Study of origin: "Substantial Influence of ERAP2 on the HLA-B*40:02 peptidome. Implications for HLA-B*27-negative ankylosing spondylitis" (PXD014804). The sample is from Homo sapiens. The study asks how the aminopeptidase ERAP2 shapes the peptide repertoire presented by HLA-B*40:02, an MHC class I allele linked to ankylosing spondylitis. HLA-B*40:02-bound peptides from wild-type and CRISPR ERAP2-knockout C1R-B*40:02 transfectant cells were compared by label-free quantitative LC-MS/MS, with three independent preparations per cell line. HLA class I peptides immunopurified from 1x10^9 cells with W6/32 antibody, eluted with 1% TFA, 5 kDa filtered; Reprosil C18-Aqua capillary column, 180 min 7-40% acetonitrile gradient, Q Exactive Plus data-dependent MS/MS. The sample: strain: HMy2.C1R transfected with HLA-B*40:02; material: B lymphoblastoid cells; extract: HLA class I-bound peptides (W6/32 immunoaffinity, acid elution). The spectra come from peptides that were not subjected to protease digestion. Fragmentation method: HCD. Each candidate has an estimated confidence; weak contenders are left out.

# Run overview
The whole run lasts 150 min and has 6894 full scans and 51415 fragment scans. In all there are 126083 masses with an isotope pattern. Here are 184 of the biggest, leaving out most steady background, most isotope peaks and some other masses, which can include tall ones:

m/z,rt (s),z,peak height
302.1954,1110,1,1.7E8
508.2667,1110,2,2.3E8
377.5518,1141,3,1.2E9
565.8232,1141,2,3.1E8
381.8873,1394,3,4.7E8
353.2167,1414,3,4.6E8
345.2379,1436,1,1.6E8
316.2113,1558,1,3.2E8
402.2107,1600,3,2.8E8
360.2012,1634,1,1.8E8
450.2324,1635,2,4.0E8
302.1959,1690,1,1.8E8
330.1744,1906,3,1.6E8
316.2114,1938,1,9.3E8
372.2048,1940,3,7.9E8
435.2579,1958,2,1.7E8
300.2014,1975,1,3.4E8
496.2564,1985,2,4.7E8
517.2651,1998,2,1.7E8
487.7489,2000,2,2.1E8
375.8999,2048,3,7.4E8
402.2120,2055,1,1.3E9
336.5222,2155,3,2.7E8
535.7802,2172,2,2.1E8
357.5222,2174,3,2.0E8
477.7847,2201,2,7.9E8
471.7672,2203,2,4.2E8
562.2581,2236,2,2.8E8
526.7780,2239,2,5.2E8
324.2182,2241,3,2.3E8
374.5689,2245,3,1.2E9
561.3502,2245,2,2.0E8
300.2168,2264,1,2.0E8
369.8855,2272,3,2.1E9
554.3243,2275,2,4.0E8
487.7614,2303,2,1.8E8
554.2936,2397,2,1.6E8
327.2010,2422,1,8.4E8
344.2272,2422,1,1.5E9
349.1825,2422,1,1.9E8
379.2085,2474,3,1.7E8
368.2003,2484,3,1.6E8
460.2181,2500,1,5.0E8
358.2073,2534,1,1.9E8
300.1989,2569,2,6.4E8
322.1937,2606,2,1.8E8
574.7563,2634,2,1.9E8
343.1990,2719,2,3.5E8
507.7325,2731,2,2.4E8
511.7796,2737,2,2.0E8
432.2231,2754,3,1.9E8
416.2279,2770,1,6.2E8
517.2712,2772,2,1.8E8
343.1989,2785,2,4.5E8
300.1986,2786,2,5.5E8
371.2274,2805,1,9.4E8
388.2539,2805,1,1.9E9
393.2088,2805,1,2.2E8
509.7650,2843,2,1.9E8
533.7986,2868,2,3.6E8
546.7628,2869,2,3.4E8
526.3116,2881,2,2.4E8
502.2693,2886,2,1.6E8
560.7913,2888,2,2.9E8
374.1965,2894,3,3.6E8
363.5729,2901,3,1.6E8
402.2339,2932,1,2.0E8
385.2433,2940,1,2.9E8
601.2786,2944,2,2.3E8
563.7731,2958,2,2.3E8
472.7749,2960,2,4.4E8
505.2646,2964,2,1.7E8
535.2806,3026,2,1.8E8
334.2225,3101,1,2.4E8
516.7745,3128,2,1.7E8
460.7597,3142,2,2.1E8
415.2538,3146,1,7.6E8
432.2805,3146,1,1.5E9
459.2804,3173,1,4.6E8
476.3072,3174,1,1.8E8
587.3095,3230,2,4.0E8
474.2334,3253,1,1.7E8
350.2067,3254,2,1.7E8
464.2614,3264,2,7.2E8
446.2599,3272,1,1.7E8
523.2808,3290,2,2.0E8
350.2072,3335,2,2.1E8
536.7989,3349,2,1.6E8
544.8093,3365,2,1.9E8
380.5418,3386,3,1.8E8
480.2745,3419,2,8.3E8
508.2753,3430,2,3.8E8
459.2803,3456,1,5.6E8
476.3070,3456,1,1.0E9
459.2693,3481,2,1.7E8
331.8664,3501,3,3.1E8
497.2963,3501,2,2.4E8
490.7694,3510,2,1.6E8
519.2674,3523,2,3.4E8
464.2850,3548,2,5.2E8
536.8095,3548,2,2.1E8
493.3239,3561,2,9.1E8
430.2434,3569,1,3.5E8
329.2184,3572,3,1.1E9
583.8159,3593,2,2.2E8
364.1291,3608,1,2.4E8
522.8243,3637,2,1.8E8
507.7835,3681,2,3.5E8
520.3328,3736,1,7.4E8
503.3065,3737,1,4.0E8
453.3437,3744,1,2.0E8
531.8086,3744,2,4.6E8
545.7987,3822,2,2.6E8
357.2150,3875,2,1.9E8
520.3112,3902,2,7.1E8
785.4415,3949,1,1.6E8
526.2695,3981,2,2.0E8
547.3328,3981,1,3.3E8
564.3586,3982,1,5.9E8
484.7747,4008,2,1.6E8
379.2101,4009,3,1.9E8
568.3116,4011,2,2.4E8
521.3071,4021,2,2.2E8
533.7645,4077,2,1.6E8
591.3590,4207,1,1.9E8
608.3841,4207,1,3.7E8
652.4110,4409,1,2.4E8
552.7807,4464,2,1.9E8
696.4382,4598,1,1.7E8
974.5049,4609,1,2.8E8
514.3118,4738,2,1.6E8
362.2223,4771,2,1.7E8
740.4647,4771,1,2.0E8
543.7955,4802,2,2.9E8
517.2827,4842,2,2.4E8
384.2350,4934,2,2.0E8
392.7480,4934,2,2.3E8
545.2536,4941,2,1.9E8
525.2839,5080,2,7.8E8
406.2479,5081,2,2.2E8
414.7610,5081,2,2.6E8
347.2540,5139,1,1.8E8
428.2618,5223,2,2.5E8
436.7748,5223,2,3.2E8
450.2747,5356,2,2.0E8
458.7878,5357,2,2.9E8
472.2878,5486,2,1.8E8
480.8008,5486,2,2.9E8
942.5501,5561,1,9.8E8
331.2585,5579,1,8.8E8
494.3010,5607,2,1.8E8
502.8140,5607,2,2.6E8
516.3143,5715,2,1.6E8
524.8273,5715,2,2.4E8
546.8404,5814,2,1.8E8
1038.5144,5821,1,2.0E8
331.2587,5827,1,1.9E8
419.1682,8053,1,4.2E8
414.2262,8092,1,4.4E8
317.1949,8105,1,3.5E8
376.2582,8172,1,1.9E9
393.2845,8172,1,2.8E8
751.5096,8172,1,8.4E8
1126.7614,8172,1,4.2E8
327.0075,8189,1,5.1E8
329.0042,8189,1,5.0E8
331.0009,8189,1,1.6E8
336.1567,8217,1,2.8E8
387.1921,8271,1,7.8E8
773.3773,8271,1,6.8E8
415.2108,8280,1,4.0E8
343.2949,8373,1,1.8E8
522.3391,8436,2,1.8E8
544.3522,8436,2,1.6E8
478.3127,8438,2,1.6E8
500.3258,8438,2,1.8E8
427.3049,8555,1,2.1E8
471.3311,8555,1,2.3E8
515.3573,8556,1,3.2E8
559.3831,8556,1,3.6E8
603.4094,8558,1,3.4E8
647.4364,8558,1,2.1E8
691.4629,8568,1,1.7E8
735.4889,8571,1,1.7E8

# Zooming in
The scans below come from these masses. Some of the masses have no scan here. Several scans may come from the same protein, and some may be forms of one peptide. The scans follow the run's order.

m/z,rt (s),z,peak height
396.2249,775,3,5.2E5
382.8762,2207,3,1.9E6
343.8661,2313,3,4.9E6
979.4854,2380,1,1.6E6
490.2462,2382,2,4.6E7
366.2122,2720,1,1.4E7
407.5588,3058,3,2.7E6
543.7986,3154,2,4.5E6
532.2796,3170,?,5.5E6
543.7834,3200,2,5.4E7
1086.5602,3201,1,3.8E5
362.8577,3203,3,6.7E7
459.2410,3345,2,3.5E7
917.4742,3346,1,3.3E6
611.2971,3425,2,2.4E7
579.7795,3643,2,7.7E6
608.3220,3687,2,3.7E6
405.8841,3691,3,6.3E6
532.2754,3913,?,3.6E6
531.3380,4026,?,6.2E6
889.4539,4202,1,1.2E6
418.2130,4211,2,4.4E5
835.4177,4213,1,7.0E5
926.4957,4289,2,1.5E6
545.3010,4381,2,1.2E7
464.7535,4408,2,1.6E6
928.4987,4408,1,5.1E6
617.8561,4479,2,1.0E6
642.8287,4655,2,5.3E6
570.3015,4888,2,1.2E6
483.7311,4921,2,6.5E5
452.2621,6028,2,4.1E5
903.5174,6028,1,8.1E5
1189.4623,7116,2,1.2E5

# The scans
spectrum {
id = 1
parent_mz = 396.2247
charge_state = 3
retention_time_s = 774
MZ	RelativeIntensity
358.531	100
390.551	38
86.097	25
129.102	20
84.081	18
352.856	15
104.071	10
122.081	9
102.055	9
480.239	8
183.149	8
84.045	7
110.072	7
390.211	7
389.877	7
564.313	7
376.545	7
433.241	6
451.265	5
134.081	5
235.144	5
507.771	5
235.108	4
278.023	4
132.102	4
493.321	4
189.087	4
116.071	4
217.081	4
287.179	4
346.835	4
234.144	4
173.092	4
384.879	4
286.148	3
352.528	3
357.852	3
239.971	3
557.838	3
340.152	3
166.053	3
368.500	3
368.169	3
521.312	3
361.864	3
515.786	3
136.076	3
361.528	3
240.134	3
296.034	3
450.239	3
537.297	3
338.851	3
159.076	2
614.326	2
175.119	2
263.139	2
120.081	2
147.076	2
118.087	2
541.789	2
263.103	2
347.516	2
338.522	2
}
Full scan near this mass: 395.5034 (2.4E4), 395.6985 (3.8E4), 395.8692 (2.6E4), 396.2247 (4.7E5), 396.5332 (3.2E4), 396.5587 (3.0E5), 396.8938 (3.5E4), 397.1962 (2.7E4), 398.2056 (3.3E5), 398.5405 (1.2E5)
Peak assignments:
84.045 → E-H2O immonium
84.081 → K-NH3 immonium
86.097 → L/I immonium
102.055 → E immonium
132.102 → y(1)
286.148 → b(2)
287.179 → y(4)^2+
390.551 → prec-NH3^3+
450.239 → b(7)^2+
451.265 → y(7)^2+
515.786 → y(8)^2+
614.326 → b(5)
Best match: REKAERERL (90%)

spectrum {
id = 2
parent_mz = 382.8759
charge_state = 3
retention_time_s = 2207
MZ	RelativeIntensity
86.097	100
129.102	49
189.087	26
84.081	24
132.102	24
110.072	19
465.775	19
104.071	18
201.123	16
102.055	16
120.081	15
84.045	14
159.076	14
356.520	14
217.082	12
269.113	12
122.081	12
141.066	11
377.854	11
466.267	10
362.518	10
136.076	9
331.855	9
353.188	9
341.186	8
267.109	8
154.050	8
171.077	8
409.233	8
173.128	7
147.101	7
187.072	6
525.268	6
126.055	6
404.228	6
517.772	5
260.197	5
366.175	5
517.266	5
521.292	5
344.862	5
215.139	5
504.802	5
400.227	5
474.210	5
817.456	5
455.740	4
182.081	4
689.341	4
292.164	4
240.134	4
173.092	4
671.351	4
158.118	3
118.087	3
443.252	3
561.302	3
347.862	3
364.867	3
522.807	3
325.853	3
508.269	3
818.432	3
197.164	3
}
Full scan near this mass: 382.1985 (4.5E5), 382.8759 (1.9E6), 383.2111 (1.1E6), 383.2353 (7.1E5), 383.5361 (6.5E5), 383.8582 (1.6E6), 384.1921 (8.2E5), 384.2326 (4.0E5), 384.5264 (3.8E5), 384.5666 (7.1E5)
Peak assignments:
84.045 → E-H2O immonium
84.081 → K-NH3 immonium
86.097 → L/I immonium
102.055 → E immonium
110.072 → H immonium
132.102 → y(1)
136.076 → Y immonium
189.087 → a(2)
217.082 → b(2)
260.197 → y(2)
400.227 → y(6)-H2O^2+
409.233 → y(6)^2+
465.775 → y(7)^2+
508.269 → b(8)^2+
521.292 → y(8)-H2O^2+
671.351 → y(5)-H2O
817.456 → y(6)
Best match: SELKEHYKI (75%)

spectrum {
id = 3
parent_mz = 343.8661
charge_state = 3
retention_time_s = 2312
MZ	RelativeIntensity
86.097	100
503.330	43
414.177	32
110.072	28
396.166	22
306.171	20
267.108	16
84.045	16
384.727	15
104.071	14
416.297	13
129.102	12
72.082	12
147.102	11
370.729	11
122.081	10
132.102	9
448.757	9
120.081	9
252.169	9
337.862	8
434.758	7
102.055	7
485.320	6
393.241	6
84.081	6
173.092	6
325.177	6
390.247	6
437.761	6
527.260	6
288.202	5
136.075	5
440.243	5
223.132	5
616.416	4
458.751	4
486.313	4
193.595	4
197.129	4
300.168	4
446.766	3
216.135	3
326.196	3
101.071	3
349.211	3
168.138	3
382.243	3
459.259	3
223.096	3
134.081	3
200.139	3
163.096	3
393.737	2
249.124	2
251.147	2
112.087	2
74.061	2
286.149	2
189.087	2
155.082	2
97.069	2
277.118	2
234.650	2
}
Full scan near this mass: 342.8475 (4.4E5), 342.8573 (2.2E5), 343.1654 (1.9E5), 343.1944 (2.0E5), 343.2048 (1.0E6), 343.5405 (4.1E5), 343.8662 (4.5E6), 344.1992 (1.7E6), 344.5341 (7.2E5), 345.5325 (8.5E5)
Peak assignments:
84.045 → E-H2O immonium
84.081 → K-NH3 immonium
86.097 → L/I immonium
102.055 → E immonium
110.072 → H immonium
112.087 → R-NH3 immonium
120.081 → F immonium
132.102 → y(1)
200.139 → y(3)-NH3^2+
216.135 → int. SK
249.124 → int. EF-CO
252.169 → y(4)^2+
267.108 → b(2)
277.118 → int. EF
288.202 → y(2)
337.862 → prec-H2O^3+
382.243 → y(6)^2+
396.166 → b(3)-H2O
414.177 → b(3)
416.297 → y(3)
437.761 → y(7)-H2O^2+
446.766 → y(7)^2+
485.320 → y(4)-H2O
503.330 → y(4)
527.260 → b(4)
616.416 → y(5)
Best match: HEFLSKRL (99%)

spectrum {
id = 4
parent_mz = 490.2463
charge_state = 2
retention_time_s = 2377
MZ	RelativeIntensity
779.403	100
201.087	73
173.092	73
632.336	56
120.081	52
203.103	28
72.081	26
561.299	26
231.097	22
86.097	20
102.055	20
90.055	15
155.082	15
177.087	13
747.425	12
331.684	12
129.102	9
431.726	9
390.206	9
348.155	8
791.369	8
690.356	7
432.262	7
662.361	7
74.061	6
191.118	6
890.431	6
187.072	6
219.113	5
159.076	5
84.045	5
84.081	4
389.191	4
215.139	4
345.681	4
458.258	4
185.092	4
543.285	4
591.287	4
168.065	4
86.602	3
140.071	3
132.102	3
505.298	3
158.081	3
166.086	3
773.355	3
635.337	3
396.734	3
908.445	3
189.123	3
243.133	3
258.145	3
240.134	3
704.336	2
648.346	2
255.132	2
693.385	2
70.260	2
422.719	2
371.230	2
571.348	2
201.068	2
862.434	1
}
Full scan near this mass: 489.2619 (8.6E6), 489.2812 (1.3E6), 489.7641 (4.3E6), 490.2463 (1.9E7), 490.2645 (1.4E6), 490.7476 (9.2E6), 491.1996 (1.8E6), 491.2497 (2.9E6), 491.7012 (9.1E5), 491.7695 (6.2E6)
Peak assignments:
72.081 → V immonium
84.045 → E-H2O immonium
90.055 → y(1)
102.055 → E immonium
120.081 → F immonium
173.092 → a(2)
189.123 → y(2)
191.118 → int. FA-CO
201.087 → b(2)
219.113 → int. FA
258.145 → y(3)-H2O
348.155 → b(3)
390.206 → y(7)^2+
543.285 → y(5)-H2O
561.299 → y(5)
632.336 → y(6)
704.336 → b(6)
773.355 → b(7)-H2O
779.403 → y(7)
791.369 → b(7)
890.431 → b(8)
908.445 → y(8)
Best match: AEFAERSVA (99%)

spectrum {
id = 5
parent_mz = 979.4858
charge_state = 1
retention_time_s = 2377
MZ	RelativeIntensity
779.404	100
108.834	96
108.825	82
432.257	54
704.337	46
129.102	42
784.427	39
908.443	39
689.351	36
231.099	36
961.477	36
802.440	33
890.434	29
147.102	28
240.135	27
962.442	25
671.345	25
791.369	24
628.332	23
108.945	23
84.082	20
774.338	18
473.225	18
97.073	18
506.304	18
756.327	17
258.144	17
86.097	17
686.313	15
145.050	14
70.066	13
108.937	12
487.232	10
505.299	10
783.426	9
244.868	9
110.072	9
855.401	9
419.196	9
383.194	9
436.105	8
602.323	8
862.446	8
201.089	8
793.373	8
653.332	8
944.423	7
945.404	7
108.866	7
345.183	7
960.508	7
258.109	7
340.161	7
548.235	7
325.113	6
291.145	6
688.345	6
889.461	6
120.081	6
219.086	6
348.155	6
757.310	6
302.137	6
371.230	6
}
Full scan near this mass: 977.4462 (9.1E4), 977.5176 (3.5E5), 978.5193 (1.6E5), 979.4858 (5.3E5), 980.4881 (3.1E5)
The same neutral mass as scan 4, at another charge and at about the same time. Recurring here: that scan's b(2), b(3), b(6), b(7), b(8), y(7) and y(8).
Peak assignments:
120.081 → F immonium
201.089 → b(2)
258.144 → y(3)-H2O
348.155 → b(3)
419.196 → b(4)
432.257 → y(4)
548.235 → b(5)
704.337 → b(6)
774.338 → b(7)-NH3
779.404 → y(7)
791.369 → b(7)
862.446 → a(8)
890.434 → b(8)
908.443 → y(8)
961.477 → prec-H2O
Best match: AEFAERSVA (99%)

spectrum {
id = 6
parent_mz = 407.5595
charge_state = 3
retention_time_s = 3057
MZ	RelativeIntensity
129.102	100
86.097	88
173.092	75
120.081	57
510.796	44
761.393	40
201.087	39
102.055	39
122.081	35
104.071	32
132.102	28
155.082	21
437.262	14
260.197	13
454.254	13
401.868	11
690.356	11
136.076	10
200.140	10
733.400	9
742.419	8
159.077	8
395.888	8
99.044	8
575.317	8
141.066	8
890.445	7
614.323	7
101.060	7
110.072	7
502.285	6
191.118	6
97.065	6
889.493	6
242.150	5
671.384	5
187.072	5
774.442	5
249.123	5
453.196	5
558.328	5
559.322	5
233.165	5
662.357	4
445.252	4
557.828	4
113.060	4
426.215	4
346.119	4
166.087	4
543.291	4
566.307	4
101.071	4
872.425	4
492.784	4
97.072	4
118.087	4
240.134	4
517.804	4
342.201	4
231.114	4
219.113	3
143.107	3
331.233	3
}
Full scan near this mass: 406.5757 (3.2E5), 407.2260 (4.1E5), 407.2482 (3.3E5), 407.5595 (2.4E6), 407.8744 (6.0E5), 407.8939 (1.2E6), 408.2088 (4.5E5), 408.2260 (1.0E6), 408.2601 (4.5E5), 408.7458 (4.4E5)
Compared with scan 4, this peptide measures about 241.18 Da heavier. Recurring here: scan 4's b(2) and b(8). Shifted by that mass, divided by the ion's charge: that scan's y(1) to 331.233 (y(3) here), y(7)^2+ to 510.796 (y(9)^2+ here).
Peak assignments:
86.097 → L/I immonium
102.055 → E immonium
120.081 → F immonium
132.102 → y(1)
173.092 → a(2)
191.118 → int. FA-CO
200.140 → int. AK
201.087 → b(2)
219.113 → int. FA
260.197 → y(2)
331.233 → y(3)
437.262 → y(8)^2+
502.285 → y(9)-NH3^2+
510.796 → y(9)^2+
566.307 → y(10)-H2O^2+
575.317 → y(10)^2+
872.425 → b(8)-H2O
890.445 → b(8)
Best match: AEFAERSVAKL (95%)

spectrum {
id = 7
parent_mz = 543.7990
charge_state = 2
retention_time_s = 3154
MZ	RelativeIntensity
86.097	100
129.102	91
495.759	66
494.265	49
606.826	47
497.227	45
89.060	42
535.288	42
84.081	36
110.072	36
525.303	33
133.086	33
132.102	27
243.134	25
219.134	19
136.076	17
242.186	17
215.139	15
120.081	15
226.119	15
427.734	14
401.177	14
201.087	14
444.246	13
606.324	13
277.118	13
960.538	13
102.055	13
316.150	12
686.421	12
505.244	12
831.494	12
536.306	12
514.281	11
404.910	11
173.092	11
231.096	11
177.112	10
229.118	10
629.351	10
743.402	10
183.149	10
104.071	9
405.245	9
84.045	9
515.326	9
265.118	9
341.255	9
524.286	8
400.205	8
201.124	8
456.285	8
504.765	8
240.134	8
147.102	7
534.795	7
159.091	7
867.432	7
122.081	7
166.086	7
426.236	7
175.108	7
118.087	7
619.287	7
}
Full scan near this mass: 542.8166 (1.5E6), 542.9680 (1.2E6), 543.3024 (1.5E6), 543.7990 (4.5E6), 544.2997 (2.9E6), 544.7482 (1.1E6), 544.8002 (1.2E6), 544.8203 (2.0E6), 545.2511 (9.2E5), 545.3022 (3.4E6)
Peak assignments: no assignments
Best match: none found

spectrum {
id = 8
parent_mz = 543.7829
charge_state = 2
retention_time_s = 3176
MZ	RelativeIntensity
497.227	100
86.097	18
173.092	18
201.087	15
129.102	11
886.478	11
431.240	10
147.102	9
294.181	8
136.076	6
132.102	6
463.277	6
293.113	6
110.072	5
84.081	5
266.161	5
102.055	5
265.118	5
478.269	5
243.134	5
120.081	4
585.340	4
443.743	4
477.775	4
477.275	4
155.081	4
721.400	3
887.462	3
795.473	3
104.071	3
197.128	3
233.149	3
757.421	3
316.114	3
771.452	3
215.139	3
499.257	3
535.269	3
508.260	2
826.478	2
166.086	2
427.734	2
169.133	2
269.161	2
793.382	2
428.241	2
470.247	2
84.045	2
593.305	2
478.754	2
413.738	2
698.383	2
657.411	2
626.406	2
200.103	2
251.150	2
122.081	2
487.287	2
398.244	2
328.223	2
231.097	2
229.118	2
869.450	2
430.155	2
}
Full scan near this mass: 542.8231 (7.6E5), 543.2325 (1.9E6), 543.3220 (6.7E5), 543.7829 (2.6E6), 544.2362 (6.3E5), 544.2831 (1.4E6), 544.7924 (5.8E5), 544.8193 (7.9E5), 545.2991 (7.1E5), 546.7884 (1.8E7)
Peak assignments:
84.045 → E-H2O immonium
84.081 → K-NH3 immonium
86.097 → L/I immonium
102.055 → E immonium
110.072 → H immonium
120.081 → F immonium
166.086 → y(1)
173.092 → a(2)
201.087 → b(2)
294.181 → y(2)
316.114 → b(3)
430.155 → b(4)
431.240 → y(3)
443.743 → y(7)^2+
499.257 → y(8)-H2O^2+
508.260 → y(8)^2+
535.269 → prec-NH3^2+
657.411 → y(5)
771.452 → y(6)
793.382 → b(7)
869.450 → y(7)-NH3
886.478 → y(7)
Best match: AEDNLIHKF (99%)

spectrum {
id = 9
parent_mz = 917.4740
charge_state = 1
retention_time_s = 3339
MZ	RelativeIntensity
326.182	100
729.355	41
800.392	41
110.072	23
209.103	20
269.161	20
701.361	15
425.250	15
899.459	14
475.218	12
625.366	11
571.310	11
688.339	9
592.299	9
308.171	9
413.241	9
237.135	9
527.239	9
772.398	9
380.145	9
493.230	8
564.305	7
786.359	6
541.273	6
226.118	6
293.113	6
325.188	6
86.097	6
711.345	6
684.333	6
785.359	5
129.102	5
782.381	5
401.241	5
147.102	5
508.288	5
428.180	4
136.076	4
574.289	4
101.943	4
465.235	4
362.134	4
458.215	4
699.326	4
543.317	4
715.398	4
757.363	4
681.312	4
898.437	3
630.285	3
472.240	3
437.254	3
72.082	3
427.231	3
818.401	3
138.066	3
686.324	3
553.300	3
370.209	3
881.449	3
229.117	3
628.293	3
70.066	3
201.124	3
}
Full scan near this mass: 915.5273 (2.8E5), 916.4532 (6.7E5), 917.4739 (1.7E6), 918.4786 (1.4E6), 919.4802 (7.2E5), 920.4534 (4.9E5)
Peak assignments:
72.082 → V immonium
86.097 → L/I immonium
110.072 → H immonium
136.076 → Y immonium
201.124 → int. SL
209.103 → int. HA
237.135 → int. VH
293.113 → b(2)
308.171 → y(3)-H2O
326.182 → y(3)
380.145 → b(3)
425.250 → y(4)
465.235 → a(4)
475.218 → b(4)-H2O
493.230 → b(4)
564.305 → a(5)
574.289 → b(5)-H2O
592.299 → b(5)
625.366 → y(6)
701.361 → a(6)
711.345 → b(6)-H2O
729.355 → b(6)
772.398 → a(7)
782.381 → b(7)-H2O
800.392 → b(7)
899.459 → prec-H2O
Best match: YESLVHAV (99%)

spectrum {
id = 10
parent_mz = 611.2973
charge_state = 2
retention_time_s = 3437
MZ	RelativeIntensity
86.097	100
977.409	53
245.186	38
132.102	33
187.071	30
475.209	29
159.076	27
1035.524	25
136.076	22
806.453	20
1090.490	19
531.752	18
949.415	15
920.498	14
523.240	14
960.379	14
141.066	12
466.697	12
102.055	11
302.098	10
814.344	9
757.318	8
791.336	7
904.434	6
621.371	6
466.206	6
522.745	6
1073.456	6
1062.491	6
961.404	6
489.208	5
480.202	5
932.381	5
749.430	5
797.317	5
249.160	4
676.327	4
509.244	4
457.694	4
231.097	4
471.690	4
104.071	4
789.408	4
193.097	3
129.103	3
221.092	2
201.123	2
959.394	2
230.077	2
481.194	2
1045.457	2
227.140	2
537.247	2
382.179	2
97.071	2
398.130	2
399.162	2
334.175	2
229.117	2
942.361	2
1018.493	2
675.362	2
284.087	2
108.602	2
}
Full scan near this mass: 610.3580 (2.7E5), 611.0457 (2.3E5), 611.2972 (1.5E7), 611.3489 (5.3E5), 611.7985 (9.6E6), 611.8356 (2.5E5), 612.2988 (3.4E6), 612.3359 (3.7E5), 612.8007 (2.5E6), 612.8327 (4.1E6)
Peak assignments:
86.097 → L/I immonium
102.055 → E immonium
132.102 → y(1)
136.076 → Y immonium
159.076 → a(2)
187.071 → b(2)
193.097 → int. GY-CO
221.092 → int. GY
230.077 → int. DN
245.186 → y(2)
284.087 → b(3)-H2O
302.098 → b(3)
334.175 → int. GYL
398.130 → b(4)-H2O
399.162 → b(8)-NH3^2+
480.202 → b(9)-H2O^2+
489.208 → b(9)^2+
621.371 → y(5)
749.430 → y(6)
757.318 → b(7)
797.317 → b(8)-NH3
806.453 → y(7)
814.344 → b(8)
920.498 → y(8)
949.415 → a(9)
959.394 → b(9)-H2O
960.379 → b(9)-NH3
977.409 → b(9)
1018.493 → y(9)-NH3
1035.524 → y(9)
1062.491 → a(10)
1073.456 → b(10)-NH3
1090.490 → b(10)
Best match: GEDNGQRGYLL (99%)

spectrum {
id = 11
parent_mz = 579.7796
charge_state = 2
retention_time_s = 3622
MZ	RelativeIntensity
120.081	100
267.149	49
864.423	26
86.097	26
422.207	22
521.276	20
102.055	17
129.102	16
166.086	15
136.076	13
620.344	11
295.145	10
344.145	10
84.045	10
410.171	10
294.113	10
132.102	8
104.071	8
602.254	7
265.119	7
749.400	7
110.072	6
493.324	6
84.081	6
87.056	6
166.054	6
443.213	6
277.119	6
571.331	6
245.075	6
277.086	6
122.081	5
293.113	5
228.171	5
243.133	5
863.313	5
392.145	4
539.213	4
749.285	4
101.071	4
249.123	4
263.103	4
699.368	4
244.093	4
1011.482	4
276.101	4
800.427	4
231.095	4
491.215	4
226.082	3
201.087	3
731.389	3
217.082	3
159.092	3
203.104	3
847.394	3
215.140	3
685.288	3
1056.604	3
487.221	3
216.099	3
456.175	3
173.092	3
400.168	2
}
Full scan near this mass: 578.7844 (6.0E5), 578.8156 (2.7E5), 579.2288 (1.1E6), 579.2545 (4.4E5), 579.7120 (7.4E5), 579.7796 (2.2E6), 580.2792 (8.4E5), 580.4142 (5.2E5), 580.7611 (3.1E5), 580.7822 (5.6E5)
Peak assignments:
84.045 → E-H2O immonium
84.081 → K-NH3 immonium
101.071 → Q immonium
102.055 → E immonium
120.081 → F immonium
166.054 → y(1)
217.082 → int. DE-CO
228.171 → int. VK
245.075 → int. DE
263.103 → int. FD
267.149 → a(2)
276.101 → y(2)-H2O
277.086 → y(2)-NH3
294.113 → y(2)
295.145 → b(2)
344.145 → int. DEV
392.145 → int. FDE
410.171 → b(3)
422.207 → y(3)
443.213 → int. DEVV
491.215 → int. FDEV
521.276 → y(4)
539.213 → b(4)
620.344 → y(5)
847.394 → y(7)-NH3
864.423 → y(7)
1011.482 → y(8)
Best match: FFDEVVKQM[Oxidation] (99%)

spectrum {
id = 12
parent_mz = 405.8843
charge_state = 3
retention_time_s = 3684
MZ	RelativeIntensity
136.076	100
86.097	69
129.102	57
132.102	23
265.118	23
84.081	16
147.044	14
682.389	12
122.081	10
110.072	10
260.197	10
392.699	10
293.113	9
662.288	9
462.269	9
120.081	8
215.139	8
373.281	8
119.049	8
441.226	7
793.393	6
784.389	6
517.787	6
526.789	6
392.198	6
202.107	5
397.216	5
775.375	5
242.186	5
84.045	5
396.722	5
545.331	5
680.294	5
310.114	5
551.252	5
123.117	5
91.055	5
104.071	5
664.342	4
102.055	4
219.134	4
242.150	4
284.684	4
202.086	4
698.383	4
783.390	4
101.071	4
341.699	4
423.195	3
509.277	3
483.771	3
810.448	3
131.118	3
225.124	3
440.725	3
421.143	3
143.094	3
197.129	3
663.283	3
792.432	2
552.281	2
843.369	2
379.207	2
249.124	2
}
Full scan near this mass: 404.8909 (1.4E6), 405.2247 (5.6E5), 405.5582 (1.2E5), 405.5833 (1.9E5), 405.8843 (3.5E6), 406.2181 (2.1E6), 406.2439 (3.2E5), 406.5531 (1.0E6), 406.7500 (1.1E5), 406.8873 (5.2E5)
Peak assignments:
84.045 → E-H2O immonium
84.081 → K-NH3 immonium
86.097 → L/I immonium
101.071 → Q immonium
102.055 → E immonium
110.072 → H immonium
132.102 → y(1)
136.076 → Y immonium
242.150 → int. IQ
242.186 → y(2)-H2O
260.197 → y(2)
265.118 → a(2)
293.113 → b(2)
310.114 → int. HGD
341.699 → y(6)^2+
373.281 → y(3)
379.207 → int. IQH
396.722 → y(7)-H2O^2+
397.216 → y(7)-NH3^2+
462.269 → y(8)^2+
517.787 → y(9)-H2O^2+
526.789 → y(9)^2+
545.331 → y(5)
682.389 → y(6)
792.432 → y(7)-H2O
810.448 → y(7)
843.369 → b(7)
Best match: YEIQHGDLKL (99%)

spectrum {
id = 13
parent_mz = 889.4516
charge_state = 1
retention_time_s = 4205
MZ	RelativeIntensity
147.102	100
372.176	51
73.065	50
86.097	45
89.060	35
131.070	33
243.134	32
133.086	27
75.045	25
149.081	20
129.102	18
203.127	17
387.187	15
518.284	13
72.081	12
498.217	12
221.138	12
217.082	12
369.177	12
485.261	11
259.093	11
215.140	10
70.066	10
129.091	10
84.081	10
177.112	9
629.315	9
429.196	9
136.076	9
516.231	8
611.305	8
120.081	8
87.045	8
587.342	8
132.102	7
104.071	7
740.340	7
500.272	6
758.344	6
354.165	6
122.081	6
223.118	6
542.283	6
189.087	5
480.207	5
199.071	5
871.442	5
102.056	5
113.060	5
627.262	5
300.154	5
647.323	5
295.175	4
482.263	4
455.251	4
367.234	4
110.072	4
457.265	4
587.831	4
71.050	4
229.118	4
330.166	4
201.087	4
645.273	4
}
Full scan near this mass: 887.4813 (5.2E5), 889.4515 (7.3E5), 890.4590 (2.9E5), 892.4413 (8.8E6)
Peak assignments:
86.097 → L/I immonium
102.056 → E immonium
132.102 → y(1)
215.140 → a(2)
243.134 → b(2)
300.154 → int. ELG
330.166 → y(3)-H2O
372.176 → b(3)
387.187 → y(4)-H2O
429.196 → int. EELG
457.265 → a(4)
485.261 → b(4)
500.272 → y(5)-H2O
518.284 → y(5)
542.283 → b(5)
611.305 → b(6)-H2O
629.315 → b(6)
647.323 → y(6)
740.340 → b(7)-H2O
871.442 → prec-H2O
Best match: IEELGSEL (98%)

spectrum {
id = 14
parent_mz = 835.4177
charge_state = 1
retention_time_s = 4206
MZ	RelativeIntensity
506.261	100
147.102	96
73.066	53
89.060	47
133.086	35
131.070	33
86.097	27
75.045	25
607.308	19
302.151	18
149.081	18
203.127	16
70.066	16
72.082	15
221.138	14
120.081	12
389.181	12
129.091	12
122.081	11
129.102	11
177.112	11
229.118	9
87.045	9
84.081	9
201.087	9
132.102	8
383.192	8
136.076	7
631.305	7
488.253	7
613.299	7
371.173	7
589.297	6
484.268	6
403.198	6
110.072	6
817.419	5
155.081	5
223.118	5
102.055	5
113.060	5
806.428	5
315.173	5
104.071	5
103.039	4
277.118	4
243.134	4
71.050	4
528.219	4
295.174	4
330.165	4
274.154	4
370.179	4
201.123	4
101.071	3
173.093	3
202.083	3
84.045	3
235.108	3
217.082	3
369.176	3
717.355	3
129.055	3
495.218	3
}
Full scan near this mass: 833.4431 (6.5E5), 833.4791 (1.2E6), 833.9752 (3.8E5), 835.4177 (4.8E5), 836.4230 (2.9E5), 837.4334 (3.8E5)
Peak assignments:
70.066 → P immonium
72.082 → V immonium
84.045 → E-H2O immonium
102.055 → E immonium
120.081 → F immonium
201.123 → a(2)
229.118 → b(2)
302.151 → int. PGF
330.165 → b(3)
389.181 → int. PGFS
403.198 → int. TPGF
488.253 → y(5)-H2O
506.261 → y(5)
589.297 → y(6)-H2O
607.308 → y(6)
613.299 → b(6)-H2O
631.305 → b(6)
Best match: VETPGFSV (90%)

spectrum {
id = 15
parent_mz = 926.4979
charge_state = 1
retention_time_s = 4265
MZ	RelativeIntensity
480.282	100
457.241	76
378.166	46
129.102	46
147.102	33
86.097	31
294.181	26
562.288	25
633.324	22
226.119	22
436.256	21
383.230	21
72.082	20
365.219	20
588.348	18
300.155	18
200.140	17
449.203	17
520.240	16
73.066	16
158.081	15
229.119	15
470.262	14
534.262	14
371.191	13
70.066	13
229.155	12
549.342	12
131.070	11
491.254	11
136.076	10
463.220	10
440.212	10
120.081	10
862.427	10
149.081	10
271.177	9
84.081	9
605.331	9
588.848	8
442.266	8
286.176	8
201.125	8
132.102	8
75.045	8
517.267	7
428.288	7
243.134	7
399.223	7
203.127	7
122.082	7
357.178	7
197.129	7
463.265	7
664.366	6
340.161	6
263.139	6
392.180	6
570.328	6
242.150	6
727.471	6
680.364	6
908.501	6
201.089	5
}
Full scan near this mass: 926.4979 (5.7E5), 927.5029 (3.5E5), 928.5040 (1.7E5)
Peak assignments:
72.082 → V immonium
84.081 → K-NH3 immonium
86.097 → L/I immonium
120.081 → F immonium
136.076 → Y immonium
263.139 → b(2)
271.177 → int. AAK
294.181 → y(2)
300.155 → int. DIA
365.219 → y(3)
371.191 → int. DIAA
378.166 → b(3)
392.180 → int. YDI
436.256 → y(4)
463.220 → int. YDIA
491.254 → b(4)
549.342 → y(5)
562.288 → b(5)
605.331 → a(6)
633.324 → b(6)
664.366 → y(6)
Best match: VYDIAAKF (90%)

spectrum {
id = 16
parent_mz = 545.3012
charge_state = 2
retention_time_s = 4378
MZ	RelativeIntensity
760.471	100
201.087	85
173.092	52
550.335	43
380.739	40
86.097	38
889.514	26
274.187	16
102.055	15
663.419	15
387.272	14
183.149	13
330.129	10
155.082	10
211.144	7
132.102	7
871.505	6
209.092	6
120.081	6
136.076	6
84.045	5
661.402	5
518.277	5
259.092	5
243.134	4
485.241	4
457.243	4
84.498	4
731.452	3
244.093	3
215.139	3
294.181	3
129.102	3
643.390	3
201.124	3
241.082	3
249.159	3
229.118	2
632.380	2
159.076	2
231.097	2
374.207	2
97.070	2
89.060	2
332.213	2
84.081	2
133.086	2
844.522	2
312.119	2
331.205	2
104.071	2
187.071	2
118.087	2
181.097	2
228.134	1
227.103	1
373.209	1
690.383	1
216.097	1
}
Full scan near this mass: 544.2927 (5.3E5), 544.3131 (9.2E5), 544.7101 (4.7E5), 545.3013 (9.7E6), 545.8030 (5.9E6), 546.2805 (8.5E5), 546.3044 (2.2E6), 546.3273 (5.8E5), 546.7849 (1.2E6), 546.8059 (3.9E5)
Peak assignments:
84.045 → E-H2O immonium
86.097 → L/I immonium
102.055 → E immonium
118.087 → y(1)
136.076 → Y immonium
173.092 → a(2)
183.149 → int. PI-CO
201.087 → b(2)
209.092 → int. EP-H2O
211.144 → int. PI
227.103 → int. EP
231.097 → int. EE-CO
241.082 → int. EE-H2O
259.092 → int. EE
274.187 → y(2)
312.119 → b(3)-H2O
330.129 → b(3)
332.213 → y(5)^2+
374.207 → int. PIY
380.739 → y(6)^2+
387.272 → y(3)
550.335 → y(4)
643.390 → int. PIYIR
663.419 → y(5)
760.471 → y(6)
871.505 → y(7)-H2O
889.514 → y(7)
Best match: AEEPIYIRV (99%)

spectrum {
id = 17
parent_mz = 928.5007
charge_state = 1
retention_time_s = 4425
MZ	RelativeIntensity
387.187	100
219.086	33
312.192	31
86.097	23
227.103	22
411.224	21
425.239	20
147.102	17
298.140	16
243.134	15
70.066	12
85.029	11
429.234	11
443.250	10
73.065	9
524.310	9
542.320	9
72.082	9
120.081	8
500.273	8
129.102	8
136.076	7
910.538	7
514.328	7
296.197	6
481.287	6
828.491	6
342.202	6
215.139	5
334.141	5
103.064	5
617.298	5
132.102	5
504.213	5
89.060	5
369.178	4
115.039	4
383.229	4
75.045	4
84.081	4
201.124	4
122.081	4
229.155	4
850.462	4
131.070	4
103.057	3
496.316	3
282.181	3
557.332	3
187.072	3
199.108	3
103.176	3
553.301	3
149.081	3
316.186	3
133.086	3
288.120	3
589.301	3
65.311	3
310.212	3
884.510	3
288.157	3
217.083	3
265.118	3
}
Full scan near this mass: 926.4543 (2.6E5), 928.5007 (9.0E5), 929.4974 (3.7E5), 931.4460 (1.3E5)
Peak assignments:
70.066 → P immonium
72.082 → V immonium
86.097 → L/I immonium
215.139 → a(2)
243.134 → b(2)
298.140 → int. PEA
342.202 → b(3)
369.178 → y(4)-H2O
387.187 → y(4)
411.224 → b(4)-H2O
429.234 → b(4)
500.273 → y(5)
524.310 → b(5)-H2O
542.320 → b(5)
Best match: IEVSLPEAA (99%)

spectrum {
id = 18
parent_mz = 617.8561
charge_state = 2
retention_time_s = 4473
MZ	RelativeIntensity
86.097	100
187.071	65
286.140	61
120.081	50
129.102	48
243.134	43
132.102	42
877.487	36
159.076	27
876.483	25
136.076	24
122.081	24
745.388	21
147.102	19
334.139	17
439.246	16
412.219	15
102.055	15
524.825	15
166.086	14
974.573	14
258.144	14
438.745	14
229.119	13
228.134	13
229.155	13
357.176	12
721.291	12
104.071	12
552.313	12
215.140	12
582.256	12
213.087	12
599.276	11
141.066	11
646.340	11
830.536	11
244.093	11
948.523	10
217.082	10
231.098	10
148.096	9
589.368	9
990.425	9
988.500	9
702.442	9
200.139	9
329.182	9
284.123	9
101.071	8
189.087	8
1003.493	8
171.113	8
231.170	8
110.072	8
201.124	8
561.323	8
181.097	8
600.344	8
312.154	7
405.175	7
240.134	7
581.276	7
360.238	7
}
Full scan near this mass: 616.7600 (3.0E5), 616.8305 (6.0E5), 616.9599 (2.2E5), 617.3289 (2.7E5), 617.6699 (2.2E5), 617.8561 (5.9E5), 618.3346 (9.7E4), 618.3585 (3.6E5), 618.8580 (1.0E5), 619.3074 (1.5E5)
Peak assignments:
86.097 → L/I immonium
102.055 → E immonium
120.081 → F immonium
132.102 → y(1)
159.076 → a(2)
187.071 → b(2)
243.134 → y(2)-H2O
334.139 → b(3)
405.175 → b(4)
524.825 → y(9)^2+
552.313 → b(10)^2+
702.442 → y(6)
830.536 → y(7)
974.573 → b(9)
Best match: GEFAKLSKIEL (99%)

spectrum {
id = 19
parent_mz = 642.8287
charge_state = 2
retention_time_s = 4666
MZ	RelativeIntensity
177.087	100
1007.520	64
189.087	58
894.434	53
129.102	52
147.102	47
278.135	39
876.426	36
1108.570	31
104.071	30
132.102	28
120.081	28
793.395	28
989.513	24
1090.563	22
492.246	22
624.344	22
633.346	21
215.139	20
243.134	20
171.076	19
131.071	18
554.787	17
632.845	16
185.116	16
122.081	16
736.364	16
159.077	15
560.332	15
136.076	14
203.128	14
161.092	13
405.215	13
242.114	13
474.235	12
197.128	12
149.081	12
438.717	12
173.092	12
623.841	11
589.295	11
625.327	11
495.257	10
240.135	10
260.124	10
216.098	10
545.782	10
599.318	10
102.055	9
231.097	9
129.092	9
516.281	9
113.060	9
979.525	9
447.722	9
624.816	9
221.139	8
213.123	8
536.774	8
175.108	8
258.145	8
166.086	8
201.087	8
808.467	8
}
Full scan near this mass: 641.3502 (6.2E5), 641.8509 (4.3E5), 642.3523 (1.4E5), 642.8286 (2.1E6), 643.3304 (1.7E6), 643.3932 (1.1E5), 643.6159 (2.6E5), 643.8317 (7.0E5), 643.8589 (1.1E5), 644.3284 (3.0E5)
Peak assignments:
102.055 → E immonium
120.081 → F immonium
159.077 → y(2)-H2O
161.092 → int. TS-CO
171.076 → int. TS-H2O
177.087 → y(2)
189.087 → int. TS
197.128 → int. TI-H2O
215.139 → int. TI
240.135 → b(2)-H2O
258.145 → b(2)
260.124 → y(3)-H2O
278.135 → y(3)
405.215 → b(3)
438.717 → b(8)-H2O^2+
447.722 → b(8)^2+
474.235 → b(4)-H2O
492.246 → b(4)
495.257 → b(9)-H2O^2+
516.281 → int. PFGTI
545.782 → b(10)-H2O^2+
554.787 → b(10)^2+
589.295 → b(5)
736.364 → b(6)
793.395 → b(7)
876.426 → b(8)-H2O
894.434 → b(8)
979.525 → a(9)
989.513 → b(9)-H2O
1007.520 → b(9)
1090.563 → b(10)-H2O
1108.570 → b(10)
Best match: KEFSPFGTITSA (99%)

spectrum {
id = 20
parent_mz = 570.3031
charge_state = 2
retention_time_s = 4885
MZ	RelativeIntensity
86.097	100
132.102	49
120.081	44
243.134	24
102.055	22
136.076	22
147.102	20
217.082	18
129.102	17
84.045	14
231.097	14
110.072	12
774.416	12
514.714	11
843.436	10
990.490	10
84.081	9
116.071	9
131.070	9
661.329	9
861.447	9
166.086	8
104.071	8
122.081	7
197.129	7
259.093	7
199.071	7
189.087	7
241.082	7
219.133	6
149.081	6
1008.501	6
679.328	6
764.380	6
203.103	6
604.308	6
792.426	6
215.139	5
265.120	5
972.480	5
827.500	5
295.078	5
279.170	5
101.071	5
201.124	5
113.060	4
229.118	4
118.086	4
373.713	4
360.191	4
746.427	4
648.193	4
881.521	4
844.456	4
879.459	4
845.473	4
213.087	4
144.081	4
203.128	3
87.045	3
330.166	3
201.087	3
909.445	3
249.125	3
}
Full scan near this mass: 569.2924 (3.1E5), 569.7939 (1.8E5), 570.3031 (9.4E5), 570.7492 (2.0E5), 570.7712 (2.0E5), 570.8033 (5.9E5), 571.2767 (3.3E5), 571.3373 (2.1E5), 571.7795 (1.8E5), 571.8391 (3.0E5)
Peak assignments:
84.045 → E-H2O immonium
86.097 → L/I immonium
102.055 → a(1)
110.072 → H immonium
132.102 → y(1)
189.087 → int. SE-CO
199.071 → int. SE-H2O
201.124 → int. IS
217.082 → int. SE
231.097 → a(2)
241.082 → b(2)-H2O
243.134 → y(2)-H2O
259.093 → b(2)
330.166 → y(3)-H2O
604.308 → b(5)-H2O
661.329 → b(6)-H2O
774.416 → b(7)-H2O
792.426 → b(7)
861.447 → b(8)-H2O
879.459 → b(8)
990.490 → b(9)-H2O
1008.501 → b(9)
Best match: EELLHGISEL (99%)

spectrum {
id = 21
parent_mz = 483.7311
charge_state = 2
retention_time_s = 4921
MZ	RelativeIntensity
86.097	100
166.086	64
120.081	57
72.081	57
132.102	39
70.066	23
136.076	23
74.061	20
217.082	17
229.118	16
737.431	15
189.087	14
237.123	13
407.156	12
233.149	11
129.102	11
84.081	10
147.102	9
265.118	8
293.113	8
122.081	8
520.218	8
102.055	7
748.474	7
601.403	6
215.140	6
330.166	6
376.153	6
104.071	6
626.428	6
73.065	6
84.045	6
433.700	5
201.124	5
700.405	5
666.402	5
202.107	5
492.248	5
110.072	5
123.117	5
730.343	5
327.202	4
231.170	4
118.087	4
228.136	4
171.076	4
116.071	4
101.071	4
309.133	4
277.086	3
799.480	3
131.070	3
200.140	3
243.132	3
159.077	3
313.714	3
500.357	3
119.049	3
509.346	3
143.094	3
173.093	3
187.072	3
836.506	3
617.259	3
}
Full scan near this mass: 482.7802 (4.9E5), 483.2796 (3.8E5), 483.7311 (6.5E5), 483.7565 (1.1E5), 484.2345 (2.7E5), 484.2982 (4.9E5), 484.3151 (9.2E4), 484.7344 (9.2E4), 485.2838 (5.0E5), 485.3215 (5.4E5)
Peak assignments:
70.066 → P immonium
72.081 → V immonium
84.045 → E-H2O immonium
86.097 → L/I immonium
102.055 → E immonium
120.081 → F immonium
166.086 → y(1)
201.124 → int. EV-CO
229.118 → int. EV
237.123 → y(2)
277.086 → b(2)
376.153 → b(3)
617.259 → b(6)
730.343 → b(7)
Best match: M[Oxidation]EVSGPLAF (70%)

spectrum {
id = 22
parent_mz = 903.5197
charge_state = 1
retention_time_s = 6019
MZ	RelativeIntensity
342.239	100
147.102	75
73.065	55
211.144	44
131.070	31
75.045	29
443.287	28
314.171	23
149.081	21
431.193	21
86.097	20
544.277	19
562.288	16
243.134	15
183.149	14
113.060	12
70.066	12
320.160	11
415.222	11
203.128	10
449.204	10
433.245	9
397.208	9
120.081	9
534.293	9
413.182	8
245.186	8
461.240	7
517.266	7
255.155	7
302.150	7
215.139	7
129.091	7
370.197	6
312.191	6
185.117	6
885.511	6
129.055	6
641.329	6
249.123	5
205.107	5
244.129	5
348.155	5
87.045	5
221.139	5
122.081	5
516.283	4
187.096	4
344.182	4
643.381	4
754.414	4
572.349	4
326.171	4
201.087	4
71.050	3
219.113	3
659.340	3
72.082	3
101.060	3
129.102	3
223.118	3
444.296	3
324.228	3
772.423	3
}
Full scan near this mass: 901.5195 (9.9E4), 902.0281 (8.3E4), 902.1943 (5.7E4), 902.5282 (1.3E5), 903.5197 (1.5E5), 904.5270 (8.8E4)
Peak assignments:
70.066 → P immonium
86.097 → L/I immonium
120.081 → F immonium
215.139 → a(2)
243.134 → b(2)
245.186 → y(2)
302.150 → int. AFT-H2O
312.191 → int. TPL
314.171 → b(3)
320.160 → int. AFT
324.228 → y(3)-H2O
342.239 → y(3)
348.155 → int. EAF
433.245 → a(4)
443.287 → y(4)
449.204 → int. EAFT
461.240 → b(4)
534.293 → a(5)
544.277 → b(5)-H2O
562.288 → b(5)
572.349 → y(5)-H2O
641.329 → b(6)-H2O
643.381 → y(6)-H2O
659.340 → b(6)
754.414 → b(7)-H2O
772.423 → b(7)
885.511 → prec-H2O
Best match: IEAFTPLL (99%)

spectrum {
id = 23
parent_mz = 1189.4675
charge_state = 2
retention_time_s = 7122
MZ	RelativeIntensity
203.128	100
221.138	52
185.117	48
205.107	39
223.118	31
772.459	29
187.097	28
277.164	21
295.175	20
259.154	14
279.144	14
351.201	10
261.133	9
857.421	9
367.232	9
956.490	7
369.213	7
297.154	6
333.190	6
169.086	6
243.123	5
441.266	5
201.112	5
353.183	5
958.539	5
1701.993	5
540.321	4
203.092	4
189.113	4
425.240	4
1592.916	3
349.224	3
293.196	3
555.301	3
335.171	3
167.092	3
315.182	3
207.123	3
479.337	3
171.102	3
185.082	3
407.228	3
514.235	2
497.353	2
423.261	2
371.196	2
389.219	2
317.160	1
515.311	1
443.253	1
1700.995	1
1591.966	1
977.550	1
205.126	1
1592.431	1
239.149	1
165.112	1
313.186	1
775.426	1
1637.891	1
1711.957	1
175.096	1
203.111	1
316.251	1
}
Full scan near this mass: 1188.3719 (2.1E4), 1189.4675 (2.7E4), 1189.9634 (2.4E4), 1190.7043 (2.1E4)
Peak assignments: no assignments
Best match: no confident match

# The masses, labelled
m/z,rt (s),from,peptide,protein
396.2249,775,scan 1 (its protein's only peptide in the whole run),REKAERERL,HYDIN (or a close relative) (rests on one peptide)
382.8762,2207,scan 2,SELKEHYKI (uncertain),"POLA2, if the peptide is right"
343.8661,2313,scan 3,HEFLSKRL,POLA2
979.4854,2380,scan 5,AEFAERSVA,TPM2 (or a close relative)
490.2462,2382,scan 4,AEFAERSVA,TPM2 (or a close relative)
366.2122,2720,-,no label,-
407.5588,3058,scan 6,AEFAERSVAKL,TPM2 (or a close relative)
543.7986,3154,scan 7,no label,-
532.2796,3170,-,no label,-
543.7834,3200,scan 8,AEDNLIHKF,NLRP2
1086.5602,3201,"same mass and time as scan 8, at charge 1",AEDNLIHKF,NLRP2
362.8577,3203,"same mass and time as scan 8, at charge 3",AEDNLIHKF,NLRP2
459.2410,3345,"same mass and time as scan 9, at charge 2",YESLVHAV,SLC25A17
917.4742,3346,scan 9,YESLVHAV,SLC25A17
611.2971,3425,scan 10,GEDNGQRGYLL,AGPS
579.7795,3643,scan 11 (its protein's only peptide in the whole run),FFDEVVKQM[Oxidation],COQ10B (rests on one peptide)
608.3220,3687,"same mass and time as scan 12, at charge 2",YEIQHGDLKL,DNAAF10
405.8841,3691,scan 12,YEIQHGDLKL,DNAAF10
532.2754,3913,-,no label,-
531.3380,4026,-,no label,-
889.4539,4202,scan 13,IEELGSEL,POLA2
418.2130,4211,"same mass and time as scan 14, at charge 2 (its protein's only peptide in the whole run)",VETPGFSV,DUS4L (rests on one peptide)
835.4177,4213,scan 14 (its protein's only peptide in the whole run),VETPGFSV,DUS4L (rests on one peptide)
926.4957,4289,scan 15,VYDIAAKF,AGPS
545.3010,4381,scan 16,AEEPIYIRV,NLRP2
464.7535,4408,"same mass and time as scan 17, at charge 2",IEVSLPEAA,TCAF1
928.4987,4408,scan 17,IEVSLPEAA,TCAF1
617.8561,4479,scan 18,GEFAKLSKIEL,SMC5
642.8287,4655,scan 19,KEFSPFGTITSA,PABPC1
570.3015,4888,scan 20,EELLHGISEL,TCAF1
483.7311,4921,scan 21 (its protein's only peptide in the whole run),M[Oxidation]EVSGPLAF (uncertain),"GPR15, if the peptide is right (rests on one peptide)"
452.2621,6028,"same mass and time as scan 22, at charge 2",IEAFTPLL,POLA2
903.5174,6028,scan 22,IEAFTPLL,POLA2
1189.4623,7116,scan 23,no label,-

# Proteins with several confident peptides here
- Scans 3, 13 and 22: 3 peptides of DNA polymerase alpha subunit B (POLA2, Q14181). These scans cover residues 67-74, 224-231 and 237-244 of its 598 residues. Scan 2 may belong here too.
- Scans 4, 5 and 6: 2 peptides of Tropomyosin beta chain (TPM2, P07951). These scans cover residues 239-249 of its 284 residues. Each could also come from a close relative.
- Scans 8 and 16: 2 peptides of NACHT, LRR and PYD domains-containing protein 2 (NLRP2, Q9NX02). These scans cover residues 231-239 and 348-356 of its 1062 residues.
- Scans 10 and 15: 2 peptides of Alkyldihydroxyacetonephosphate synthase, peroxisomal (AGPS, O00116). These scans cover residues 484-491 and 497-507 of its 658 residues.
- Scans 17 and 20: 2 peptides of TRPM8 channel-associated factor 1 (TCAF1, Q9Y4C2). These scans cover residues 217-226 and 557-565 of its 921 residues.